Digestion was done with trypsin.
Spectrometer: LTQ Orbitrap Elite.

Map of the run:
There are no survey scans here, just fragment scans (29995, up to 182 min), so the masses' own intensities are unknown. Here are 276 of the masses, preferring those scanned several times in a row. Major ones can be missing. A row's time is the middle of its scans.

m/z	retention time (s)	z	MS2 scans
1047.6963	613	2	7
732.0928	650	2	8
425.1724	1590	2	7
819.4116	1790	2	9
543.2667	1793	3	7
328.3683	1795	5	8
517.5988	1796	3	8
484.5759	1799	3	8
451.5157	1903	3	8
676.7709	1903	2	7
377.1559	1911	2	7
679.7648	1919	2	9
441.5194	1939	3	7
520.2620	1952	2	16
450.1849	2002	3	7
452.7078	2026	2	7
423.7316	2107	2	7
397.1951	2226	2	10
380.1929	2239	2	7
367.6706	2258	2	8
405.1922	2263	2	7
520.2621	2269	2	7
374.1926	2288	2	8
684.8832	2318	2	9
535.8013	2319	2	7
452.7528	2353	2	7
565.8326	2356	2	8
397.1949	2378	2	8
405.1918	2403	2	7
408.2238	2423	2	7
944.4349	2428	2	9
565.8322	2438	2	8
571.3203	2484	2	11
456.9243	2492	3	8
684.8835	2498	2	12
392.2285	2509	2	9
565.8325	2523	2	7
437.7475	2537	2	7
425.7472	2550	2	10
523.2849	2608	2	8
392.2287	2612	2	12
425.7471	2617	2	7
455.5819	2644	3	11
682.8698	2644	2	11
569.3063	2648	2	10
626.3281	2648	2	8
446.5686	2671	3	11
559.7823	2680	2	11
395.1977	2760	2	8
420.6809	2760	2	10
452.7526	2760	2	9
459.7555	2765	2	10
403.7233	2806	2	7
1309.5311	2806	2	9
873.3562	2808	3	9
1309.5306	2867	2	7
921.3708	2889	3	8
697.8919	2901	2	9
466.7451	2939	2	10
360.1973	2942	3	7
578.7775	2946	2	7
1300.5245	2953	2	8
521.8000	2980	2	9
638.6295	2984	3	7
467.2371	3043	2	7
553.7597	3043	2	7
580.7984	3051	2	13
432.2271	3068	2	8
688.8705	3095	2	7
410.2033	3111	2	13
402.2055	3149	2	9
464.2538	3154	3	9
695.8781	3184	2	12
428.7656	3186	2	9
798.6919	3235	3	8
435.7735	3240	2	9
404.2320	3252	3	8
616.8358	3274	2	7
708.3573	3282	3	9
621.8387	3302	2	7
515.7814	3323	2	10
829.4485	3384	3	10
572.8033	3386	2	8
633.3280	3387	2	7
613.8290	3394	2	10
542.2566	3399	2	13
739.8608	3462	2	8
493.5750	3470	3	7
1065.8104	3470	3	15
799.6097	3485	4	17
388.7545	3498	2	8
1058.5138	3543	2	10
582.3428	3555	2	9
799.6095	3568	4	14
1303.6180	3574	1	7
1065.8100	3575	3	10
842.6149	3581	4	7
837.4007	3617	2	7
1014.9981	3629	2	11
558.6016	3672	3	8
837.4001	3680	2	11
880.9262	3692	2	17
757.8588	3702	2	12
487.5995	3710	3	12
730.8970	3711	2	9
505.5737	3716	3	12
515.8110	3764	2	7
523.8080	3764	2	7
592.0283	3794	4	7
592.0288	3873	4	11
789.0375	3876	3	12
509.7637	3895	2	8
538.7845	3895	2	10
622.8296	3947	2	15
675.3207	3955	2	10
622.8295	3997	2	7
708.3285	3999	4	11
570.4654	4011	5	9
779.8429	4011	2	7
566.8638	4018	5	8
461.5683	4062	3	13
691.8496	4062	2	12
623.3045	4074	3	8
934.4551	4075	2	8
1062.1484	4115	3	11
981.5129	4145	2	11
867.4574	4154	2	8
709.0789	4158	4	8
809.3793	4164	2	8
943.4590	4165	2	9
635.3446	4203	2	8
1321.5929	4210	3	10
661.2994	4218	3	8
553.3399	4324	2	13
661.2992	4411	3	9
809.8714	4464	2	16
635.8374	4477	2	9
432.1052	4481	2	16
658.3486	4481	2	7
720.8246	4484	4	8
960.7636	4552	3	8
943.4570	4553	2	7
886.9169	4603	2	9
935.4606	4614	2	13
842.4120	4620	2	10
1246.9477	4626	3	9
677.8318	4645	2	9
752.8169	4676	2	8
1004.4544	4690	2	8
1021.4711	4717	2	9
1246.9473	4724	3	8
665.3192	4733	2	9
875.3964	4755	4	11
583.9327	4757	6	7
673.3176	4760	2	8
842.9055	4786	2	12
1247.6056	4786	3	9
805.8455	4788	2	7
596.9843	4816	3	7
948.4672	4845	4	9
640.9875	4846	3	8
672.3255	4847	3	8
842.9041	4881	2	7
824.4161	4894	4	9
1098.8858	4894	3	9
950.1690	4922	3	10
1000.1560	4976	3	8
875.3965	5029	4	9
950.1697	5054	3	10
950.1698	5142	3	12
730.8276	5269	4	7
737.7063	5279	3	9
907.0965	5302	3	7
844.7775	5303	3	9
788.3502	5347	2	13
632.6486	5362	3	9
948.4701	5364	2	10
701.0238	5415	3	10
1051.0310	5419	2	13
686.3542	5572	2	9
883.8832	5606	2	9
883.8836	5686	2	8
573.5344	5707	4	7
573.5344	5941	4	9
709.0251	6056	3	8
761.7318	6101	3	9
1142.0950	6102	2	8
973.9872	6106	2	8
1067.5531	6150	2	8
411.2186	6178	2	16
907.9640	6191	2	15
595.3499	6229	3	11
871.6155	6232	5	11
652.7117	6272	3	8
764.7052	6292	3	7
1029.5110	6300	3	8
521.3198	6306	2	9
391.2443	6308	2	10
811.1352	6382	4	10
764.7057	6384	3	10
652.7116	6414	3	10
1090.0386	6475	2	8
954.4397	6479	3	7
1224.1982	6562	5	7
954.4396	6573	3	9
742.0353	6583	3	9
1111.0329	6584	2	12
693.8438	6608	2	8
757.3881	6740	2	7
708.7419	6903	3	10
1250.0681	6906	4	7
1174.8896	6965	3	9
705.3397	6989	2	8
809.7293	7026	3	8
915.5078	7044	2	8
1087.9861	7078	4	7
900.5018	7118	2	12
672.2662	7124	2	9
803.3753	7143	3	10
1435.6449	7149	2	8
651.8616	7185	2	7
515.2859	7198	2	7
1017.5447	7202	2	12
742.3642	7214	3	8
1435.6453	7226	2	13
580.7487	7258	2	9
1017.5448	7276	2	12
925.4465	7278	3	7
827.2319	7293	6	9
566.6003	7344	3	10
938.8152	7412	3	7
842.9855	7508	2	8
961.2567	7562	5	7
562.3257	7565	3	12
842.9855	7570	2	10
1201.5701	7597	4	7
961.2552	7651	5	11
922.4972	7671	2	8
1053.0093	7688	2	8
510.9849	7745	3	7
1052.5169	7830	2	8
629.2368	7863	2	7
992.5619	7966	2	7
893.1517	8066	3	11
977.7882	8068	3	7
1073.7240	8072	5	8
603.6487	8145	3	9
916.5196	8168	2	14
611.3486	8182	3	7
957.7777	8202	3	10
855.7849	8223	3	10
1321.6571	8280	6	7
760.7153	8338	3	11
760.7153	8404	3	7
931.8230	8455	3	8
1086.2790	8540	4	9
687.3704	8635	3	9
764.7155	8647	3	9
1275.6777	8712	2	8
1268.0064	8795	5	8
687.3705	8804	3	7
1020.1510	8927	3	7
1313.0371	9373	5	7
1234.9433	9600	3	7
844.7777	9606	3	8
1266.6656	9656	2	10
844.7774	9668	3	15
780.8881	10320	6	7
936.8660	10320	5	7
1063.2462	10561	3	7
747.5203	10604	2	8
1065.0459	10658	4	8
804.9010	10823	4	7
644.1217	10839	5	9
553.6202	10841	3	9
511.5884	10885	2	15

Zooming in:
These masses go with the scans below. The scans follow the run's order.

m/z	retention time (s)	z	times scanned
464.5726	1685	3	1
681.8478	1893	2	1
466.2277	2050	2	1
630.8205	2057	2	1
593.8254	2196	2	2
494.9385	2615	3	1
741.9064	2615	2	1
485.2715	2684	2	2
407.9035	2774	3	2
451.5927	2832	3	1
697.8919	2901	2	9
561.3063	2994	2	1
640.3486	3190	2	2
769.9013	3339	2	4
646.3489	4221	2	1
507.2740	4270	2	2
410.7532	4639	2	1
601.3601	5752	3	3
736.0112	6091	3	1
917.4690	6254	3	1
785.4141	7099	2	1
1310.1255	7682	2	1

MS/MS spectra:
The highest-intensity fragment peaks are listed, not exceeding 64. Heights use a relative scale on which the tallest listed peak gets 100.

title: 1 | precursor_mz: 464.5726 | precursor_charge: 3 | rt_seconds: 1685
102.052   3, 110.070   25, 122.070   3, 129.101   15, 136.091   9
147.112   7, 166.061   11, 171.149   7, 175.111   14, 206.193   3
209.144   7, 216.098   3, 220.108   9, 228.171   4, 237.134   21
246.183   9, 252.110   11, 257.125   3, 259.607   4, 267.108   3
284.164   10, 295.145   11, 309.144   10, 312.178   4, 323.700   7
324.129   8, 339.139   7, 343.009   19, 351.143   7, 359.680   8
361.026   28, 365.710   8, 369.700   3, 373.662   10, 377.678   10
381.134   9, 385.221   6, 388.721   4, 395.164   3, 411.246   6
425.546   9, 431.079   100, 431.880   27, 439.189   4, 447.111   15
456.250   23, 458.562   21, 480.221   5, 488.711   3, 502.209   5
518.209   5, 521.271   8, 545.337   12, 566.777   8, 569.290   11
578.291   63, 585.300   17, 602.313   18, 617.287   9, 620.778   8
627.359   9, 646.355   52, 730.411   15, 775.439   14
ID: VHNEHETEIKR - 99%
Peak identities: 545.34 = y4 | 323.70 = y5²⁺ | 775.44 = y6 | 521.27 = y8²⁺ | 578.29 = y9²⁺ | 237.13 = b2 | 480.22 = b4 | 617.29 = b5 | 309.14 = b5²⁺ | 373.66 = b6²⁺ | 488.71 = b8²⁺ | 569.29 = y9-H2O²⁺ | 458.56 = prec-H2O³⁺ | 518.21 = int HNEH | 110.07 = Imm-H

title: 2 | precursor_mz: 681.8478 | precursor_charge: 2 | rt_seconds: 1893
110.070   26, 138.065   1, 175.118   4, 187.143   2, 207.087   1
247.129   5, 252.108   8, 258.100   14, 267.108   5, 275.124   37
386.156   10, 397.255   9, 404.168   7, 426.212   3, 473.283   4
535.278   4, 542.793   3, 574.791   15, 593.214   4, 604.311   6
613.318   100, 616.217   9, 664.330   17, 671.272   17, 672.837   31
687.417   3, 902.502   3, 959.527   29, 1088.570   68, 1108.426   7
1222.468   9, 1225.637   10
ID: HHEGSQTIAQVR - 99%
Peak identities: 175.12 = y1 | 473.28 = y4 | 687.42 = y6 | 902.50 = y8 | 959.53 = y9 | 1088.57 = y10 | 1225.64 = y11 | 613.32 = y11²⁺ | 275.12 = b2 | 404.17 = b3 | 604.31 = y11-H2O²⁺ | 386.16 = b3-H2O | 247.13 = a2 | 672.84 = prec-H2O²⁺ | 267.11 = int HE | 110.07 = Imm-H

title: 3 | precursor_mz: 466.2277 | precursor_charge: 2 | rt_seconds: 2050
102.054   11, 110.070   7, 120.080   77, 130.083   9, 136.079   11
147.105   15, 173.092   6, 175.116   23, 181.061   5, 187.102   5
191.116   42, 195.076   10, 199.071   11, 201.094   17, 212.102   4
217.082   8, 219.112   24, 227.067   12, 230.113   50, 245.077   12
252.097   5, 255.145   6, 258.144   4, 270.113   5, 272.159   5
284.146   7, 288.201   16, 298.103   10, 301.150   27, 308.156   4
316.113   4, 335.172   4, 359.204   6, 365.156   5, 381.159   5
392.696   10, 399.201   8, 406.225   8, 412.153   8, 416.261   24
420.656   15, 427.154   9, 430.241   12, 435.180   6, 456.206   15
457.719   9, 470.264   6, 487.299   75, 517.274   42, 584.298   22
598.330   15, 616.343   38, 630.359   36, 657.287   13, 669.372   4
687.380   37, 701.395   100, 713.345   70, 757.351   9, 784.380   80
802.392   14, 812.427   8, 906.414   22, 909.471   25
ID: EDAEAQIR - 99%
Peak identities: 175.12 = y1 | 288.20 = y2 | 416.26 = y3 | 487.30 = y4 | 616.34 = y5 | 687.38 = y6 | 802.39 = y7 | 245.08 = b2 | 316.11 = b3 | 757.35 = b7 | 470.26 = y4-NH3 | 598.33 = y5-H2O | 669.37 = y6-H2O | 784.38 = y7-H2O | 392.70 = y7-H2O²⁺ | 227.07 = b2-H2O | 298.10 = b3-H2O | 427.15 = b4-H2O | 102.05 = a1 | 217.08 = a2 | 457.72 = prec-NH3²⁺

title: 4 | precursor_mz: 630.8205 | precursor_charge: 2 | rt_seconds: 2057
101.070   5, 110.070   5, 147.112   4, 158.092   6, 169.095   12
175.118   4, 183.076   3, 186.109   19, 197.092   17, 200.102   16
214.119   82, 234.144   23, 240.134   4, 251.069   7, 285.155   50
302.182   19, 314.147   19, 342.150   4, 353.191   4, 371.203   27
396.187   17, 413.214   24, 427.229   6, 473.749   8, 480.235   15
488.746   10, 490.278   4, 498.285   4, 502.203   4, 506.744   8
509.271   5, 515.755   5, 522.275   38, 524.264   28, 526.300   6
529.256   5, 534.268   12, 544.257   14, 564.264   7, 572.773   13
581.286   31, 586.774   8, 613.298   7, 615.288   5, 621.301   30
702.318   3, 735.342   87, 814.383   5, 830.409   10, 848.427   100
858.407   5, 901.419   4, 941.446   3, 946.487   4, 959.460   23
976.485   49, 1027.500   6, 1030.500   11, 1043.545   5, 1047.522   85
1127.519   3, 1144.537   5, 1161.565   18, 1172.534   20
ID: VNAQINSYHSK - 99%
Peak identities: 147.11 = y1 | 234.14 = y2 | 371.20 = y3 | 534.27 = y4 | 621.30 = y5 | 735.34 = y6 | 848.43 = y7 | 976.49 = y8 | 488.75 = y8²⁺ | 1047.52 = y9 | 524.26 = y9²⁺ | 1161.57 = y10 | 581.29 = y10²⁺ | 214.12 = b2 | 285.16 = b3 | 413.21 = b4 | 526.30 = b5 | 1027.50 = b9 | 353.19 = y3-H2O | 830.41 = y7-H2O | 959.46 = y8-NH3 | 480.24 = y8-NH3²⁺ | 1030.50 = y9-NH3 | 515.76 = y9-NH3²⁺ | 1144.54 = y10-NH3 | 572.77 = y10-NH3²⁺ | 197.09 = b2-NH3 | 396.19 = b4-NH3 | 509.27 = b5-NH3 | 200.10 = int AQ | 314.15 = int NAQ | 427.23 = int NAQI | 502.20 = int NSYH | 101.07 = Imm-Q | 110.07 = Imm-H

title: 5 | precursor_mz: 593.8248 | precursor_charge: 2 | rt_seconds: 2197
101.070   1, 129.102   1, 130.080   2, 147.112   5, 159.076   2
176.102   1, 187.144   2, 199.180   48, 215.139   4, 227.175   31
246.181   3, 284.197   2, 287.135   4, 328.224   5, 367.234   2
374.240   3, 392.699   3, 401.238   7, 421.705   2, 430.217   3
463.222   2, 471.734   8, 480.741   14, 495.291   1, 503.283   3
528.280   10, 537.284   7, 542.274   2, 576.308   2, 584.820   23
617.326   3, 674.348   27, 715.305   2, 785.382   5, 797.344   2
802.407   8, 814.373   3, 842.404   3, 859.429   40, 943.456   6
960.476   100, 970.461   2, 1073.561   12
ID: ILTGQGNEQVK - 99%
Peak identities: 147.11 = y1 | 246.18 = y2 | 374.24 = y3 | 503.28 = y4 | 617.33 = y5 | 674.35 = y6 | 802.41 = y7 | 859.43 = y8 | 430.22 = y8²⁺ | 960.48 = y9 | 480.74 = y9²⁺ | 1073.56 = y10 | 537.28 = y10²⁺ | 227.18 = b2 | 328.22 = b3 | 129.10 = y1-H2O | 785.38 = y7-NH3 | 392.70 = y7-H2O²⁺ | 842.40 = y8-NH3 | 421.71 = y8-NH3²⁺ | 943.46 = y9-NH3 | 471.73 = y9-H2O²⁺ | 528.28 = y10-H2O²⁺ | 367.23 = b4-H2O | 495.29 = b5-H2O | 199.18 = a2 | 584.82 = prec-H2O²⁺ | 159.08 = int TG | 187.14 = int LT-CO | 215.14 = int LT | 287.14 = int TGQ | 101.07 = Imm-Q

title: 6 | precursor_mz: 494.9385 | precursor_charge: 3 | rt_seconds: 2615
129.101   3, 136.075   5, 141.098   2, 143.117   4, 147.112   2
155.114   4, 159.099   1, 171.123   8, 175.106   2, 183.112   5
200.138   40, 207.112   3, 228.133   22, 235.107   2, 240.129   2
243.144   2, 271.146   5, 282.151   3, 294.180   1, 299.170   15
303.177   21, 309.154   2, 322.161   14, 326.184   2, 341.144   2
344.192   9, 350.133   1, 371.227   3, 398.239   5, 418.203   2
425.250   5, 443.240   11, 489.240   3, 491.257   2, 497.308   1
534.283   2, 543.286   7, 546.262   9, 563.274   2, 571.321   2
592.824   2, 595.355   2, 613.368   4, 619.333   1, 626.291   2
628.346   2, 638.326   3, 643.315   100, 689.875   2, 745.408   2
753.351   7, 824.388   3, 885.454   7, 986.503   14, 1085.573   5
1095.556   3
ID: NLAVVTK(gg)PGADQR - 90%
Peak identities: 303.18 = y2 | 418.20 = y3 | 489.24 = y4 | 546.26 = y5 | 643.32 = y6 | 322.16 = y6²⁺ | 885.45 = y7 | 986.50 = y8 | 1085.57 = y9 | 543.29 = y9²⁺ | 592.82 = y10²⁺ | 628.35 = y11²⁺ | 228.13 = b2 | 299.17 = b3 | 398.24 = b4 | 497.31 = b5 | 626.29 = y6-NH3 | 534.28 = y9-H2O²⁺ | 619.33 = y11-H2O²⁺ | 200.14 = a2 | 326.18 = int TK(gg)-H2O | 341.14 = int PGAD | 344.19 = int TK(gg) | 371.23 = int AVVT

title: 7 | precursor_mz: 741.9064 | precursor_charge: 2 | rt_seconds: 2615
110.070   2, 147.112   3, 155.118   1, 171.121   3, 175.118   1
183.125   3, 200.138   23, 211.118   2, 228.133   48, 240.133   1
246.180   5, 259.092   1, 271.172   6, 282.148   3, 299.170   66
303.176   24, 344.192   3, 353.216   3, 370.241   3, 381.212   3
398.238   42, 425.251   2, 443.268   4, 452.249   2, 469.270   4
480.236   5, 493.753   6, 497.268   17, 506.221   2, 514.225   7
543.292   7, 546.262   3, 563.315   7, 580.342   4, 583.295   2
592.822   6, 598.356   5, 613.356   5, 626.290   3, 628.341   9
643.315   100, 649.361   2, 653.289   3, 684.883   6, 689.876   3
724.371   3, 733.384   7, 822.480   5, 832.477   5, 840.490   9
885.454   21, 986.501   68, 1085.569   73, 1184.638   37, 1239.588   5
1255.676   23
The same neutral mass as scan 6, at another charge and at about the same time. Shared peaks include scan 6's y5, y6, y7, y8, y9, y9²⁺, y10²⁺ and y11²⁺.
ID: NLAVVTK(gg)PGADQR - 90%
Peak identities: 175.12 = y1 | 303.18 = y2 | 546.26 = y5 | 643.32 = y6 | 885.45 = y7 | 986.50 = y8 | 493.75 = y8²⁺ | 1085.57 = y9 | 543.29 = y9²⁺ | 1184.64 = y10 | 592.82 = y10²⁺ | 1255.68 = y11 | 628.34 = y11²⁺ | 684.88 = y12²⁺ | 228.13 = b2 | 299.17 = b3 | 398.24 = b4 | 598.36 = b6 | 840.49 = b7 | 626.29 = y6-NH3 | 282.15 = b3-NH3 | 381.21 = b4-NH3 | 580.34 = b6-H2O | 822.48 = b7-H2O | 200.14 = a2 | 370.24 = a4 | 733.38 = prec-NH3²⁺ | 344.19 = int TK(gg)

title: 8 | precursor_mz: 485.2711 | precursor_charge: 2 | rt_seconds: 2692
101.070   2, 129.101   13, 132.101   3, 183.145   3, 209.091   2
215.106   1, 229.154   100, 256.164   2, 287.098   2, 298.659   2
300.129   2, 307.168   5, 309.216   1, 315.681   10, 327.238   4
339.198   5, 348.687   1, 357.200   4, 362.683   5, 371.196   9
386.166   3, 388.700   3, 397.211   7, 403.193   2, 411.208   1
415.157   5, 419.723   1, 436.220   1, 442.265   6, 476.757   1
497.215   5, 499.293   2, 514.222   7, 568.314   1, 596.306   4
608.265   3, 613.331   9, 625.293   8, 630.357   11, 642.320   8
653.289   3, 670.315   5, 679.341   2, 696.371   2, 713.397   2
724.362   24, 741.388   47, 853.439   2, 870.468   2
ID: VKVDGNQPL - 99%
Peak identities: 132.10 = y1 | 229.15 = y2 | 870.47 = y8 | 327.24 = b3 | 442.27 = b4 | 499.29 = b5 | 613.33 = b6 | 307.17 = b6²⁺ | 741.39 = b7 | 371.20 = b7²⁺ | 419.72 = b8²⁺ | 625.29 = y6-H2O | 853.44 = y8-NH3 | 596.31 = b6-NH3 | 298.66 = b6-NH3²⁺ | 724.36 = b7-NH3 | 362.68 = b7-NH3²⁺ | 411.21 = b8-NH3²⁺ | 713.40 = a7 | 476.76 = prec-NH3²⁺ | 287.10 = int DGN | 300.13 = int GNQ | 386.17 = int VDGN | 415.16 = int DGNQ | 101.07 = Imm-Q

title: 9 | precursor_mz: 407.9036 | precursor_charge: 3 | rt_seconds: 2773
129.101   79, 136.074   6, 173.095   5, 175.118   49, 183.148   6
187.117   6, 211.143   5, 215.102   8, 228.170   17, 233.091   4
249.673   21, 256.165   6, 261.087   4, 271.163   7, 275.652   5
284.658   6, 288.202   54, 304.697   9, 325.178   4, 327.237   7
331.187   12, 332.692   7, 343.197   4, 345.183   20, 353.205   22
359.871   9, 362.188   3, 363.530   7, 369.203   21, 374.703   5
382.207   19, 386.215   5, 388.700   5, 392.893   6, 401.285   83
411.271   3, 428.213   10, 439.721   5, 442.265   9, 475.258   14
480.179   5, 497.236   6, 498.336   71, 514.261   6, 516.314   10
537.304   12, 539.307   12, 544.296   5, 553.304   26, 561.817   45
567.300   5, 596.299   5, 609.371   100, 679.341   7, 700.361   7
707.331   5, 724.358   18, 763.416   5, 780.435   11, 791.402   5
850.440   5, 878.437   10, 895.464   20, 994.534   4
ID: VKVDGN(-nh3)QPLIR - 60% / VKVDGNQ(-nh3)PLIR - 15% / other - 25%
Peak identities under the best match: 175.12 = y1 | 288.20 = y2 | 401.29 = y3 | 498.34 = y4 | 249.67 = y4²⁺ | 780.44 = y7 | 895.46 = y8 | 994.53 = y9 | 561.82 = y10²⁺ | 228.17 = b2 | 327.24 = b3 | 442.27 = b4 | 596.30 = b6 | 724.36 = b7 | 609.37 = y5-NH3 | 763.42 = y7-NH3 | 382.21 = y7-NH3²⁺ | 878.44 = y8-NH3 | 439.72 = y8-NH3²⁺ | 553.30 = y10-NH3²⁺ | 211.14 = b2-NH3 | 707.33 = b7-NH3 | 215.10 = int VD | 343.20 = int KVD

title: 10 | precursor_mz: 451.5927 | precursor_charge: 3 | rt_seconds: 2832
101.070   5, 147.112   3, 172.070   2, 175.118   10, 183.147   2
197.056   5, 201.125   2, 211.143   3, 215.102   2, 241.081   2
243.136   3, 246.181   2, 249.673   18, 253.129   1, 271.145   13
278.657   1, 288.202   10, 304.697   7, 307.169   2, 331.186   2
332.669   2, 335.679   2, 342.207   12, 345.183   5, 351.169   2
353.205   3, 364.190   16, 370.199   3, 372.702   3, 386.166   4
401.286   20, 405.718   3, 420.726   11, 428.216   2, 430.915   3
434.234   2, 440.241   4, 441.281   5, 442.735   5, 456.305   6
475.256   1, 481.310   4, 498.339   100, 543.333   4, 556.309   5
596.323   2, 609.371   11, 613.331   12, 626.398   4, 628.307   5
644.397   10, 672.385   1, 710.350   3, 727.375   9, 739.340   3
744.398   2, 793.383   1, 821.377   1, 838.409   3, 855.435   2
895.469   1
ID: no peptide assigned

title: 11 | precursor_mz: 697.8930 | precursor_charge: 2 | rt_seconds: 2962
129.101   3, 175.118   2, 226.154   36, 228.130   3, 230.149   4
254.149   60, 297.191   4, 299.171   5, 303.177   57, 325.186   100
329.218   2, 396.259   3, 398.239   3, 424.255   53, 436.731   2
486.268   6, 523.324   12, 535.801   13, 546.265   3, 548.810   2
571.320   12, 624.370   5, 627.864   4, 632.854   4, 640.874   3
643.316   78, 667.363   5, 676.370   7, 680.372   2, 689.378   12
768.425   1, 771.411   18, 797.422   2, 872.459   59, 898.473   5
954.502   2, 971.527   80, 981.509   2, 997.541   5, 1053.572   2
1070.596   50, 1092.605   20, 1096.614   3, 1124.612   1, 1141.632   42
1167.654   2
Relative to scan 6, the neutral mass is about 88.02 Da lighter. Recurring here: scan 6's y2, y5 and y6.
ID: (+26)-NLAVVTKPGADQR - 85% / other - 15%
Peak identities: 175.12 = y1 | 303.18 = y2 | 546.27 = y5 | 643.32 = y6 | 771.41 = y7 | 872.46 = y8 | 436.73 = y8²⁺ | 971.53 = y9 | 486.27 = y9²⁺ | 1070.60 = y10 | 535.80 = y10²⁺ | 1141.63 = y11 | 571.32 = y11²⁺ | 627.86 = y12²⁺ | 254.15 = b2 | 325.19 = b3 | 424.26 = b4 | 523.32 = b5 | 624.37 = b6 | 1092.61 = b11 | 954.50 = y9-NH3 | 1053.57 = y10-NH3 | 1124.61 = y11-NH3 | 226.15 = a2 | 297.19 = a3 | 396.26 = a4 | 689.38 = prec-NH3²⁺ | 230.15 = int TK | 329.22 = int VTK

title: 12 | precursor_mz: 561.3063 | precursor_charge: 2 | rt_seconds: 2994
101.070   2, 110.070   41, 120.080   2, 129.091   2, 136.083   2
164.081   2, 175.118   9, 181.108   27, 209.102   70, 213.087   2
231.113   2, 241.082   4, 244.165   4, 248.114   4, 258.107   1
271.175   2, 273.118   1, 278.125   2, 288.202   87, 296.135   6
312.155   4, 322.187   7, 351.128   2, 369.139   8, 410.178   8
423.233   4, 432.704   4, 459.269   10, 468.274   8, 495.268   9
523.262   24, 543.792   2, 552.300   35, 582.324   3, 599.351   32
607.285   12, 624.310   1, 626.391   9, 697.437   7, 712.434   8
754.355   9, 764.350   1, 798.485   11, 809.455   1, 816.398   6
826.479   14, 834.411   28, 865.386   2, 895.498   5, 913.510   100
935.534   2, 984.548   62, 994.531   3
ID: HASNLPVDLR - 99%
Peak identities: 175.12 = y1 | 288.20 = y2 | 599.35 = y5 | 712.43 = y6 | 826.48 = y7 | 913.51 = y8 | 984.55 = y9 | 209.10 = b2 | 296.14 = b3 | 410.18 = b4 | 523.26 = b5 | 834.41 = b8 | 271.18 = y2-NH3 | 582.32 = y5-NH3 | 809.46 = y7-NH3 | 895.50 = y8-H2O | 278.13 = b3-H2O | 816.40 = b8-H2O | 181.11 = a2 | 495.27 = a5 | 552.30 = prec-H2O²⁺ | 273.12 = int ASN | 312.16 = int PVD | 110.07 = Imm-H

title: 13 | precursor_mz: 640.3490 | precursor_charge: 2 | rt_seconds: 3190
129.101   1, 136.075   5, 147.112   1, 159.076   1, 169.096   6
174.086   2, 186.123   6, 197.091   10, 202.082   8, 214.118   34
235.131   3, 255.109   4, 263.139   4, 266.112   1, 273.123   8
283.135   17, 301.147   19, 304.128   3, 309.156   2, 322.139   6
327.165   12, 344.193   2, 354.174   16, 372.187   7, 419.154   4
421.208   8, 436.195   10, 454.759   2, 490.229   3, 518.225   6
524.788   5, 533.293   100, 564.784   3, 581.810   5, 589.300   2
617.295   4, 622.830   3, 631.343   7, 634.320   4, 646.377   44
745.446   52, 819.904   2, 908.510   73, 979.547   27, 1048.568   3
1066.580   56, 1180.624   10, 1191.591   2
ID: VNSAYVIPTSTK - 99%
Peak identities: 147.11 = y1 | 533.29 = y5 | 646.38 = y6 | 745.45 = y7 | 908.51 = y8 | 454.76 = y8²⁺ | 979.55 = y9 | 1066.58 = y10 | 1180.62 = y11 | 214.12 = b2 | 372.19 = b4 | 634.32 = b6 | 129.10 = y1-H2O | 1048.57 = y10-H2O | 524.79 = y10-H2O²⁺ | 581.81 = y11-H2O²⁺ | 197.09 = b2-NH3 | 354.17 = b4-H2O | 518.23 = b5-NH3 | 617.30 = b6-NH3 | 186.12 = a2 | 344.19 = a4 | 631.34 = prec-H2O²⁺ | 159.08 = int SA | 174.09 = int NS-CO | 202.08 = int NS | 263.14 = int YV | 304.13 = int SAY-H2O | 322.14 = int SAY | 421.21 = int SAYV | 136.08 = Imm-Y

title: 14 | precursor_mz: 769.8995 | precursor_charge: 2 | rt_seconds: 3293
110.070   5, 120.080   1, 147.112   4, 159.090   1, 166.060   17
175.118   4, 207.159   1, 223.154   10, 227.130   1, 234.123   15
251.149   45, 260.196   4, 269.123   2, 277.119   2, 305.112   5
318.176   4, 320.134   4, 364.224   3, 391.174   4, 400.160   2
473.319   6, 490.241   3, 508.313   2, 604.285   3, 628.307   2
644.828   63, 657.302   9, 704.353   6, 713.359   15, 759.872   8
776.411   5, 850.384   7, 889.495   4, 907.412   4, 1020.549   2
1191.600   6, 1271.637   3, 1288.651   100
ID: IHPGNMLM(ox)GNGLRL - 99%
Peak identities: 776.41 = y7 | 889.50 = y8 | 1191.60 = y11 | 1288.65 = y12 | 644.83 = y12²⁺ | 713.36 = y13²⁺ | 251.15 = b2 | 704.35 = b13²⁺ | 1271.64 = y12-NH3 | 223.15 = a2 | 269.12 = int PGN | 110.07 = Imm-H

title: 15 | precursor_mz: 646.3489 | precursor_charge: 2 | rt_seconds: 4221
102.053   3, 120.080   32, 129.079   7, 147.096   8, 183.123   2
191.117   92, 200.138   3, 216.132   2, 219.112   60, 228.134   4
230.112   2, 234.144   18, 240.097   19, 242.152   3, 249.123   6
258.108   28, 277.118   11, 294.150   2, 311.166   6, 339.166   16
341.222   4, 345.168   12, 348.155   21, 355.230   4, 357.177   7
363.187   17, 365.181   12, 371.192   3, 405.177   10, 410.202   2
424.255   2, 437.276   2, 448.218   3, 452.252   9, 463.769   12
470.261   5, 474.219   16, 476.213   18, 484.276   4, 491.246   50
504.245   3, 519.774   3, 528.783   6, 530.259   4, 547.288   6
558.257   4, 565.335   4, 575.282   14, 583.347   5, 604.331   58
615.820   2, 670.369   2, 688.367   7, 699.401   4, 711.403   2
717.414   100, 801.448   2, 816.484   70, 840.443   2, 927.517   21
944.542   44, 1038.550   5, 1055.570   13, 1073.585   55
ID: AFEQVLIQESK - 99%
Peak identities: 234.14 = y2 | 363.19 = y3 | 491.25 = y4 | 604.33 = y5 | 717.41 = y6 | 816.48 = y7 | 944.54 = y8 | 1073.59 = y9 | 219.11 = b2 | 348.16 = b3 | 476.21 = b4 | 575.28 = b5 | 688.37 = b6 | 801.45 = b7 | 216.13 = y2-H2O | 474.22 = y4-NH3 | 699.40 = y6-H2O | 927.52 = y8-NH3 | 463.77 = y8-H2O²⁺ | 1055.57 = y9-H2O | 528.78 = y9-NH3²⁺ | 558.26 = b5-NH3 | 191.12 = a2 | 448.22 = a4 | 547.29 = a5 | 200.14 = int QV-CO | 228.13 = int QV | 230.11 = int EQ-CO | 240.10 = int EQ-H2O | 242.15 = int IQ | 249.12 = int FE-CO | 258.11 = int EQ | 277.12 = int FE | 339.17 = int EQV-H2O | 357.18 = int EQV | 371.19 = int IQE | 405.18 = int FEQ | 470.26 = int EQVL | 484.28 = int LIQE | 504.25 = int FEQV | 120.08 = Imm-F

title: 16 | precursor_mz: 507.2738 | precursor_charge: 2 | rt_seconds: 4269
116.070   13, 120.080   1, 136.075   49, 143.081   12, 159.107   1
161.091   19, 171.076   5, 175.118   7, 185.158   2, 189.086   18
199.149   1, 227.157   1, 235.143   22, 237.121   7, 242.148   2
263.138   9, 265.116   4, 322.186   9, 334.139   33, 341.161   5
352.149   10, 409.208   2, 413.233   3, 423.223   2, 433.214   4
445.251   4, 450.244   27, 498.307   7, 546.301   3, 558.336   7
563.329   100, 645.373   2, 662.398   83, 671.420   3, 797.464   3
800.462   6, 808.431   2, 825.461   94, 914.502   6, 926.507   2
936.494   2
ID: STYVLQFR - 99%
Peak identities: 175.12 = y1 | 322.19 = y2 | 450.24 = y3 | 563.33 = y4 | 662.40 = y5 | 825.46 = y6 | 413.23 = y6²⁺ | 926.51 = y7 | 189.09 = b2 | 352.15 = b3 | 645.37 = y5-NH3 | 808.43 = y6-NH3 | 171.08 = b2-H2O | 334.14 = b3-H2O | 161.09 = a2 | 235.14 = int YV-CO | 237.12 = int TY-CO | 242.15 = int LQ | 263.14 = int YV | 265.12 = int TY | 120.08 = Imm-F | 136.08 = Imm-Y

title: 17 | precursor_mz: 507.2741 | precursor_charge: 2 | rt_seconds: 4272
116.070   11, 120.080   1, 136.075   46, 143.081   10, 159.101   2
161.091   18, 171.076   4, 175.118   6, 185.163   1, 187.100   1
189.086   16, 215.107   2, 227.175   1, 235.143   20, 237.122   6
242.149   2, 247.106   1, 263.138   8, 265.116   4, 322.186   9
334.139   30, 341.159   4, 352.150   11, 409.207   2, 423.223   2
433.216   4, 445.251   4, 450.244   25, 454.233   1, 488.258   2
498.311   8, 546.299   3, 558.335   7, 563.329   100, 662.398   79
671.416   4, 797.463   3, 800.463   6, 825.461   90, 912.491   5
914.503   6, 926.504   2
The same precursor as scan 16 and at about the same time. The peaks in common include scan 16's b3, y1, y2, y3, y4, y5, y6 and y7.
ID: STYVLQFR - 99%
Peak identities: 175.12 = y1 | 322.19 = y2 | 450.24 = y3 | 563.33 = y4 | 662.40 = y5 | 825.46 = y6 | 926.50 = y7 | 189.09 = b2 | 352.15 = b3 | 171.08 = b2-H2O | 334.14 = b3-H2O | 161.09 = a2 | 235.14 = int YV-CO | 237.12 = int TY-CO | 242.15 = int LQ | 247.11 = int TY-H2O | 263.14 = int YV | 265.12 = int TY | 120.08 = Imm-F | 136.08 = Imm-Y

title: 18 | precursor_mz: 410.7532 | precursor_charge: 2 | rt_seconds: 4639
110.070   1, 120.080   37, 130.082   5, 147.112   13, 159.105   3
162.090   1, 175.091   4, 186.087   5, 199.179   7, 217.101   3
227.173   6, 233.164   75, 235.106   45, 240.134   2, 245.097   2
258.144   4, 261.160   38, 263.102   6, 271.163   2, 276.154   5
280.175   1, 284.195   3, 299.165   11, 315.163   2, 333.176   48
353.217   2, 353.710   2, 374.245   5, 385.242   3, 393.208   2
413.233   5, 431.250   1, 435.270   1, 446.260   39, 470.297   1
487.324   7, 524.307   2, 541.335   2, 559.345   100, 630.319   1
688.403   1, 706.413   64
ID: LFLIGEK with an M+1 precursor - 50% / IFILGEK with an M+1 precursor - 50%
Peak identities under the best match: 147.11 = y1 | 276.15 = y2 | 333.18 = y3 | 446.26 = y4 | 559.35 = y5 | 280.18 = y5²⁺ | 706.41 = y6 | 353.71 = y6²⁺ | 261.16 = b2 | 374.25 = b3 | 487.32 = b4 | 258.14 = y2-H2O | 315.16 = y3-H2O | 541.34 = y5-H2O | 688.40 = y6-H2O | 233.16 = a2 | 199.18 = int LI-CO | 227.17 = int LI | 284.20 = int LIG | 120.08 = Imm-F

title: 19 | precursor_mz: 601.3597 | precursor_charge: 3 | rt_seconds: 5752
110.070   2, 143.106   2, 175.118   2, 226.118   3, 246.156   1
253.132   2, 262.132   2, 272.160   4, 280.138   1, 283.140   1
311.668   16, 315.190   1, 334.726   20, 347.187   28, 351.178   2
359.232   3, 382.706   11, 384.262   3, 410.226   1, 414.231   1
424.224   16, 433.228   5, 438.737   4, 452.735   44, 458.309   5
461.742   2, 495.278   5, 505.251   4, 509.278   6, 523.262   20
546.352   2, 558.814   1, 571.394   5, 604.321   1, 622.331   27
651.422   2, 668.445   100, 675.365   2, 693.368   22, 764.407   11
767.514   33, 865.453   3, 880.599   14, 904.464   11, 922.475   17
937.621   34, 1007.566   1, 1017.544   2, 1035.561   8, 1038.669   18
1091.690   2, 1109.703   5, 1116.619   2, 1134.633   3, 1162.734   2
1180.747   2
ID: HAAATAVAATGIVPLVLAR - 99%
Peak identities: 175.12 = y1 | 246.16 = y2 | 458.31 = y4 | 571.39 = y5 | 668.45 = y6 | 334.73 = y6²⁺ | 767.51 = y7 | 384.26 = y7²⁺ | 880.60 = y8 | 937.62 = y9 | 1038.67 = y10 | 1109.70 = y11 | 1180.75 = y12 | 280.14 = b3 | 351.18 = b4 | 523.26 = b6 | 262.13 = b6²⁺ | 622.33 = b7 | 311.67 = b7²⁺ | 693.37 = b8 | 347.19 = b8²⁺ | 764.41 = b9 | 382.71 = b9²⁺ | 865.45 = b10 | 433.23 = b10²⁺ | 922.48 = b11 | 461.74 = b11²⁺ | 1035.56 = b12 | 1134.63 = b13 | 651.42 = y6-NH3 | 1091.69 = y11-H2O | 546.35 = y11-H2O²⁺ | 1162.73 = y12-H2O | 505.25 = b6-H2O | 253.13 = b6-H2O²⁺ | 604.32 = b7-H2O | 675.37 = b8-H2O | 424.22 = b10-H2O²⁺ | 904.46 = b11-H2O | 452.74 = b11-H2O²⁺ | 1017.54 = b12-H2O | 509.28 = b12-H2O²⁺ | 1116.62 = b13-H2O | 558.81 = b13-H2O²⁺ | 1007.57 = a12 | 272.16 = int TAV | 110.07 = Imm-H

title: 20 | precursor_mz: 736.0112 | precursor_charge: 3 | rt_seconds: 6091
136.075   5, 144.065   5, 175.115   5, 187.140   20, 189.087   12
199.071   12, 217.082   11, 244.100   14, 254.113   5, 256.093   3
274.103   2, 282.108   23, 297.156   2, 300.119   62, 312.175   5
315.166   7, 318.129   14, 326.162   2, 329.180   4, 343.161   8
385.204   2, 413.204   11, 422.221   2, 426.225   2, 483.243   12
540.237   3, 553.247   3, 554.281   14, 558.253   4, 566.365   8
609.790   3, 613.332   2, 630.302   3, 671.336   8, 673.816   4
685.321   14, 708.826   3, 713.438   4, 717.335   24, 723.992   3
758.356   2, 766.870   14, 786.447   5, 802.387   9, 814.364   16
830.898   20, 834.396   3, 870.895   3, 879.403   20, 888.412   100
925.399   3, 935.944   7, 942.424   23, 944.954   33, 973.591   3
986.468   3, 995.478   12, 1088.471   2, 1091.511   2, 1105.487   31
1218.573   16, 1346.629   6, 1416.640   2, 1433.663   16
ID: DTTLN(deam)GAVSQLYQEMAGNHR - 99%
Peak identities: 312.18 = y2 | 426.23 = y3 | 483.24 = y4 | 554.28 = y5 | 685.32 = y6 | 343.16 = y6²⁺ | 814.36 = y7 | 942.42 = y8 | 1105.49 = y9 | 553.25 = y9²⁺ | 1218.57 = y10 | 609.79 = y10²⁺ | 1346.63 = y11 | 673.82 = y11²⁺ | 1433.66 = y12 | 717.34 = y12²⁺ | 766.87 = y13²⁺ | 802.39 = y14²⁺ | 830.90 = y15²⁺ | 888.41 = y16²⁺ | 944.95 = y17²⁺ | 630.30 = y17³⁺ | 995.48 = y18²⁺ | 217.08 = b2 | 318.13 = b3 | 925.40 = y8-NH3 | 1416.64 = y12-NH3 | 708.83 = y12-NH3²⁺ | 758.36 = y13-NH3²⁺ | 879.40 = y16-H2O²⁺ | 935.94 = y17-H2O²⁺ | 986.47 = y18-H2O²⁺ | 199.07 = b2-H2O | 300.12 = b3-H2O | 413.20 = b4-H2O | 189.09 = a2 | 297.16 = int VSQ-H2O | 315.17 = int VSQ | 329.18 = int SQL | 136.08 = Imm-Y

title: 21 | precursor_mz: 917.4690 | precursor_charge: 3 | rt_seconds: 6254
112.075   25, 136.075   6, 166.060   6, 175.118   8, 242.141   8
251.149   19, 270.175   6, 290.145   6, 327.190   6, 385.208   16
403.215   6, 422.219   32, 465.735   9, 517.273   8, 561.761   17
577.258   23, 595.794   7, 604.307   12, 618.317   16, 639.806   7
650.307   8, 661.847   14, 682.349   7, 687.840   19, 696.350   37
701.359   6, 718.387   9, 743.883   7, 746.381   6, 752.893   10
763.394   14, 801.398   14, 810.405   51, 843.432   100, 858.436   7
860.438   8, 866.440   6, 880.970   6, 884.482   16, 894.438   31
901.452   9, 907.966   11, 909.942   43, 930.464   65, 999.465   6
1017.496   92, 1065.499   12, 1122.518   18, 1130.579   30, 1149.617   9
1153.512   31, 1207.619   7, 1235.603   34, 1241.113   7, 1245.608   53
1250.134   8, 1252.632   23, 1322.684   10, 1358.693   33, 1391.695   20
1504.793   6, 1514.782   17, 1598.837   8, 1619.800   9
ID: IHPGNMLMGNGLRLDLSSPQTNLDR with an M+1 precursor - 98%
Peak identities: 175.12 = y1 | 290.15 = y2 | 517.27 = y4 | 618.32 = y5 | 746.38 = y6 | 843.43 = y7 | 422.22 = y7²⁺ | 930.46 = y8 | 465.74 = y8²⁺ | 1017.50 = y9 | 1130.58 = y10 | 1245.61 = y11 | 1358.69 = y12 | 1514.78 = y13 | 1250.13 = y23²⁺ | 251.15 = b2 | 650.31 = b6 | 763.39 = b7 | 894.44 = b8 | 1065.50 = b10 | 1122.52 = b11 | 561.76 = b11²⁺ | 1235.60 = b12 | 1391.70 = b13 | 696.35 = b13²⁺ | 1504.79 = b14 | 752.89 = b14²⁺ | 1619.80 = b15 | 810.41 = b15²⁺ | 1241.11 = y23-H2O²⁺ | 687.84 = b13-NH3²⁺ | 743.88 = b14-H2O²⁺ | 801.40 = b15-H2O²⁺ | 858.44 = b16-NH3²⁺ | 901.45 = b17-H2O²⁺ | 866.44 = a8 | 385.21 = int LSSP

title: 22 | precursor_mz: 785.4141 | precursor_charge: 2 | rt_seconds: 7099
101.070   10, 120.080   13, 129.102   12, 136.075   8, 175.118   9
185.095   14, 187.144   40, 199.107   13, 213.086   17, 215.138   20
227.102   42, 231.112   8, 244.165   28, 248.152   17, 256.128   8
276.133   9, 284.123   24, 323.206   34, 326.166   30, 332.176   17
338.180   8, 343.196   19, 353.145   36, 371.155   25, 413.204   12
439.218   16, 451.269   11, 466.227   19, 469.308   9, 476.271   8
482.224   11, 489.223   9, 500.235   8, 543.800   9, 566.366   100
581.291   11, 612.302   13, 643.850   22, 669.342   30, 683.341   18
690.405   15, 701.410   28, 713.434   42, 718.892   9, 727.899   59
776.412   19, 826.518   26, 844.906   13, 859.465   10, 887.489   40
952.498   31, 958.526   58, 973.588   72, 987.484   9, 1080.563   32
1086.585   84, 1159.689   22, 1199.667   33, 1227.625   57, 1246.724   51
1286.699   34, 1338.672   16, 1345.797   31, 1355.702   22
ID: DPASIQAWHLLYR - 99%
Peak identities: 175.12 = y1 | 338.18 = y2 | 451.27 = y3 | 701.41 = y5 | 887.49 = y6 | 958.53 = y7 | 1086.59 = y8 | 543.80 = y8²⁺ | 1199.67 = y9 | 1286.70 = y10 | 643.85 = y10²⁺ | 727.90 = y12²⁺ | 213.09 = b2 | 284.12 = b3 | 371.16 = b4 | 612.30 = b6 | 683.34 = b7 | 718.89 = y12-H2O²⁺ | 353.15 = b4-H2O | 466.23 = b5-H2O | 185.10 = a2 | 256.13 = a3 | 776.41 = prec-H2O²⁺ | 101.07 = Imm-Q | 136.08 = Imm-Y

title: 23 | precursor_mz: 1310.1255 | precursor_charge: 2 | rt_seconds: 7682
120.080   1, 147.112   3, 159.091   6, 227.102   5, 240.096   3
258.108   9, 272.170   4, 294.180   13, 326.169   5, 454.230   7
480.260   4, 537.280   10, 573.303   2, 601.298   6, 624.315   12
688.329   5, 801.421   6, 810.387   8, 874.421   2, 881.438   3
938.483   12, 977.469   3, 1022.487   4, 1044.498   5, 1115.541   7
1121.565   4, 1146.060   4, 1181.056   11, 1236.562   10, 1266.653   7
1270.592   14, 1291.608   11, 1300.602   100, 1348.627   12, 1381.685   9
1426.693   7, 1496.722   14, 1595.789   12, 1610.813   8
ID: EQMFQ(deam)EDVALRPEYAWSGWFK with an M+1 precursor - 80% / EQMFQEDVALRPEYAWSGWFK with an M+2 precursor - 10%
Peak identities under the best match: 147.11 = y1 | 294.18 = y2 | 480.26 = y3 | 537.28 = y4 | 624.32 = y5 | 810.39 = y6 | 881.44 = y7 | 1044.50 = y8 | 1270.59 = y10 | 1426.69 = y11 | 1610.81 = y13 | 977.47 = y16²⁺ | 1115.54 = y18²⁺ | 1181.06 = y19²⁺ | 258.11 = b2 | 1348.63 = b11 | 1236.56 = b20²⁺ | 240.10 = b2-H2O | 1300.60 = prec-H2O²⁺ | 227.10 = int PE | 120.08 = Imm-F | 159.09 = Imm-W

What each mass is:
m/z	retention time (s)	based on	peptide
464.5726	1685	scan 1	VHNEHETEIKR
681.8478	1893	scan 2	HHEGSQTIAQVR
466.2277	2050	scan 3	EDAEAQIR
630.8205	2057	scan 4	VNAQINSYHSK
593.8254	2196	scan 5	ILTGQGNEQVK
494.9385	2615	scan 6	NLAVVTK(gg)PGADQR
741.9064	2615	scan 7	NLAVVTK(gg)PGADQR
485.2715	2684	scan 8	VKVDGNQPL
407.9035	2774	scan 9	VKVDGN(-nh3)QPLIR (uncertain)
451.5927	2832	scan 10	unassigned
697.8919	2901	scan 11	(+26)-NLAVVTKPGADQR
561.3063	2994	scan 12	HASNLPVDLR
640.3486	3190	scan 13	VNSAYVIPTSTK
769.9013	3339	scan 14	IHPGNMLM(ox)GNGLRL
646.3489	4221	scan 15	AFEQVLIQESK
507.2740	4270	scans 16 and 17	STYVLQFR
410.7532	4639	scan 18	LFLIGEK with an M+1 precursor (I or L uncertain)
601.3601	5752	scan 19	HAAATAVAATGIVPLVLAR
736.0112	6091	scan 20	DTTLN(deam)GAVSQLYQEMAGNHR
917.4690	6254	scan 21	IHPGNMLMGNGLRLDLSSPQTNLDR with an M+1 precursor
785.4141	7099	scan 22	DPASIQAWHLLYR
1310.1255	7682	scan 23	EQMFQ(deam)EDVALRPEYAWSGWFK with an M+1 precursor (uncertain)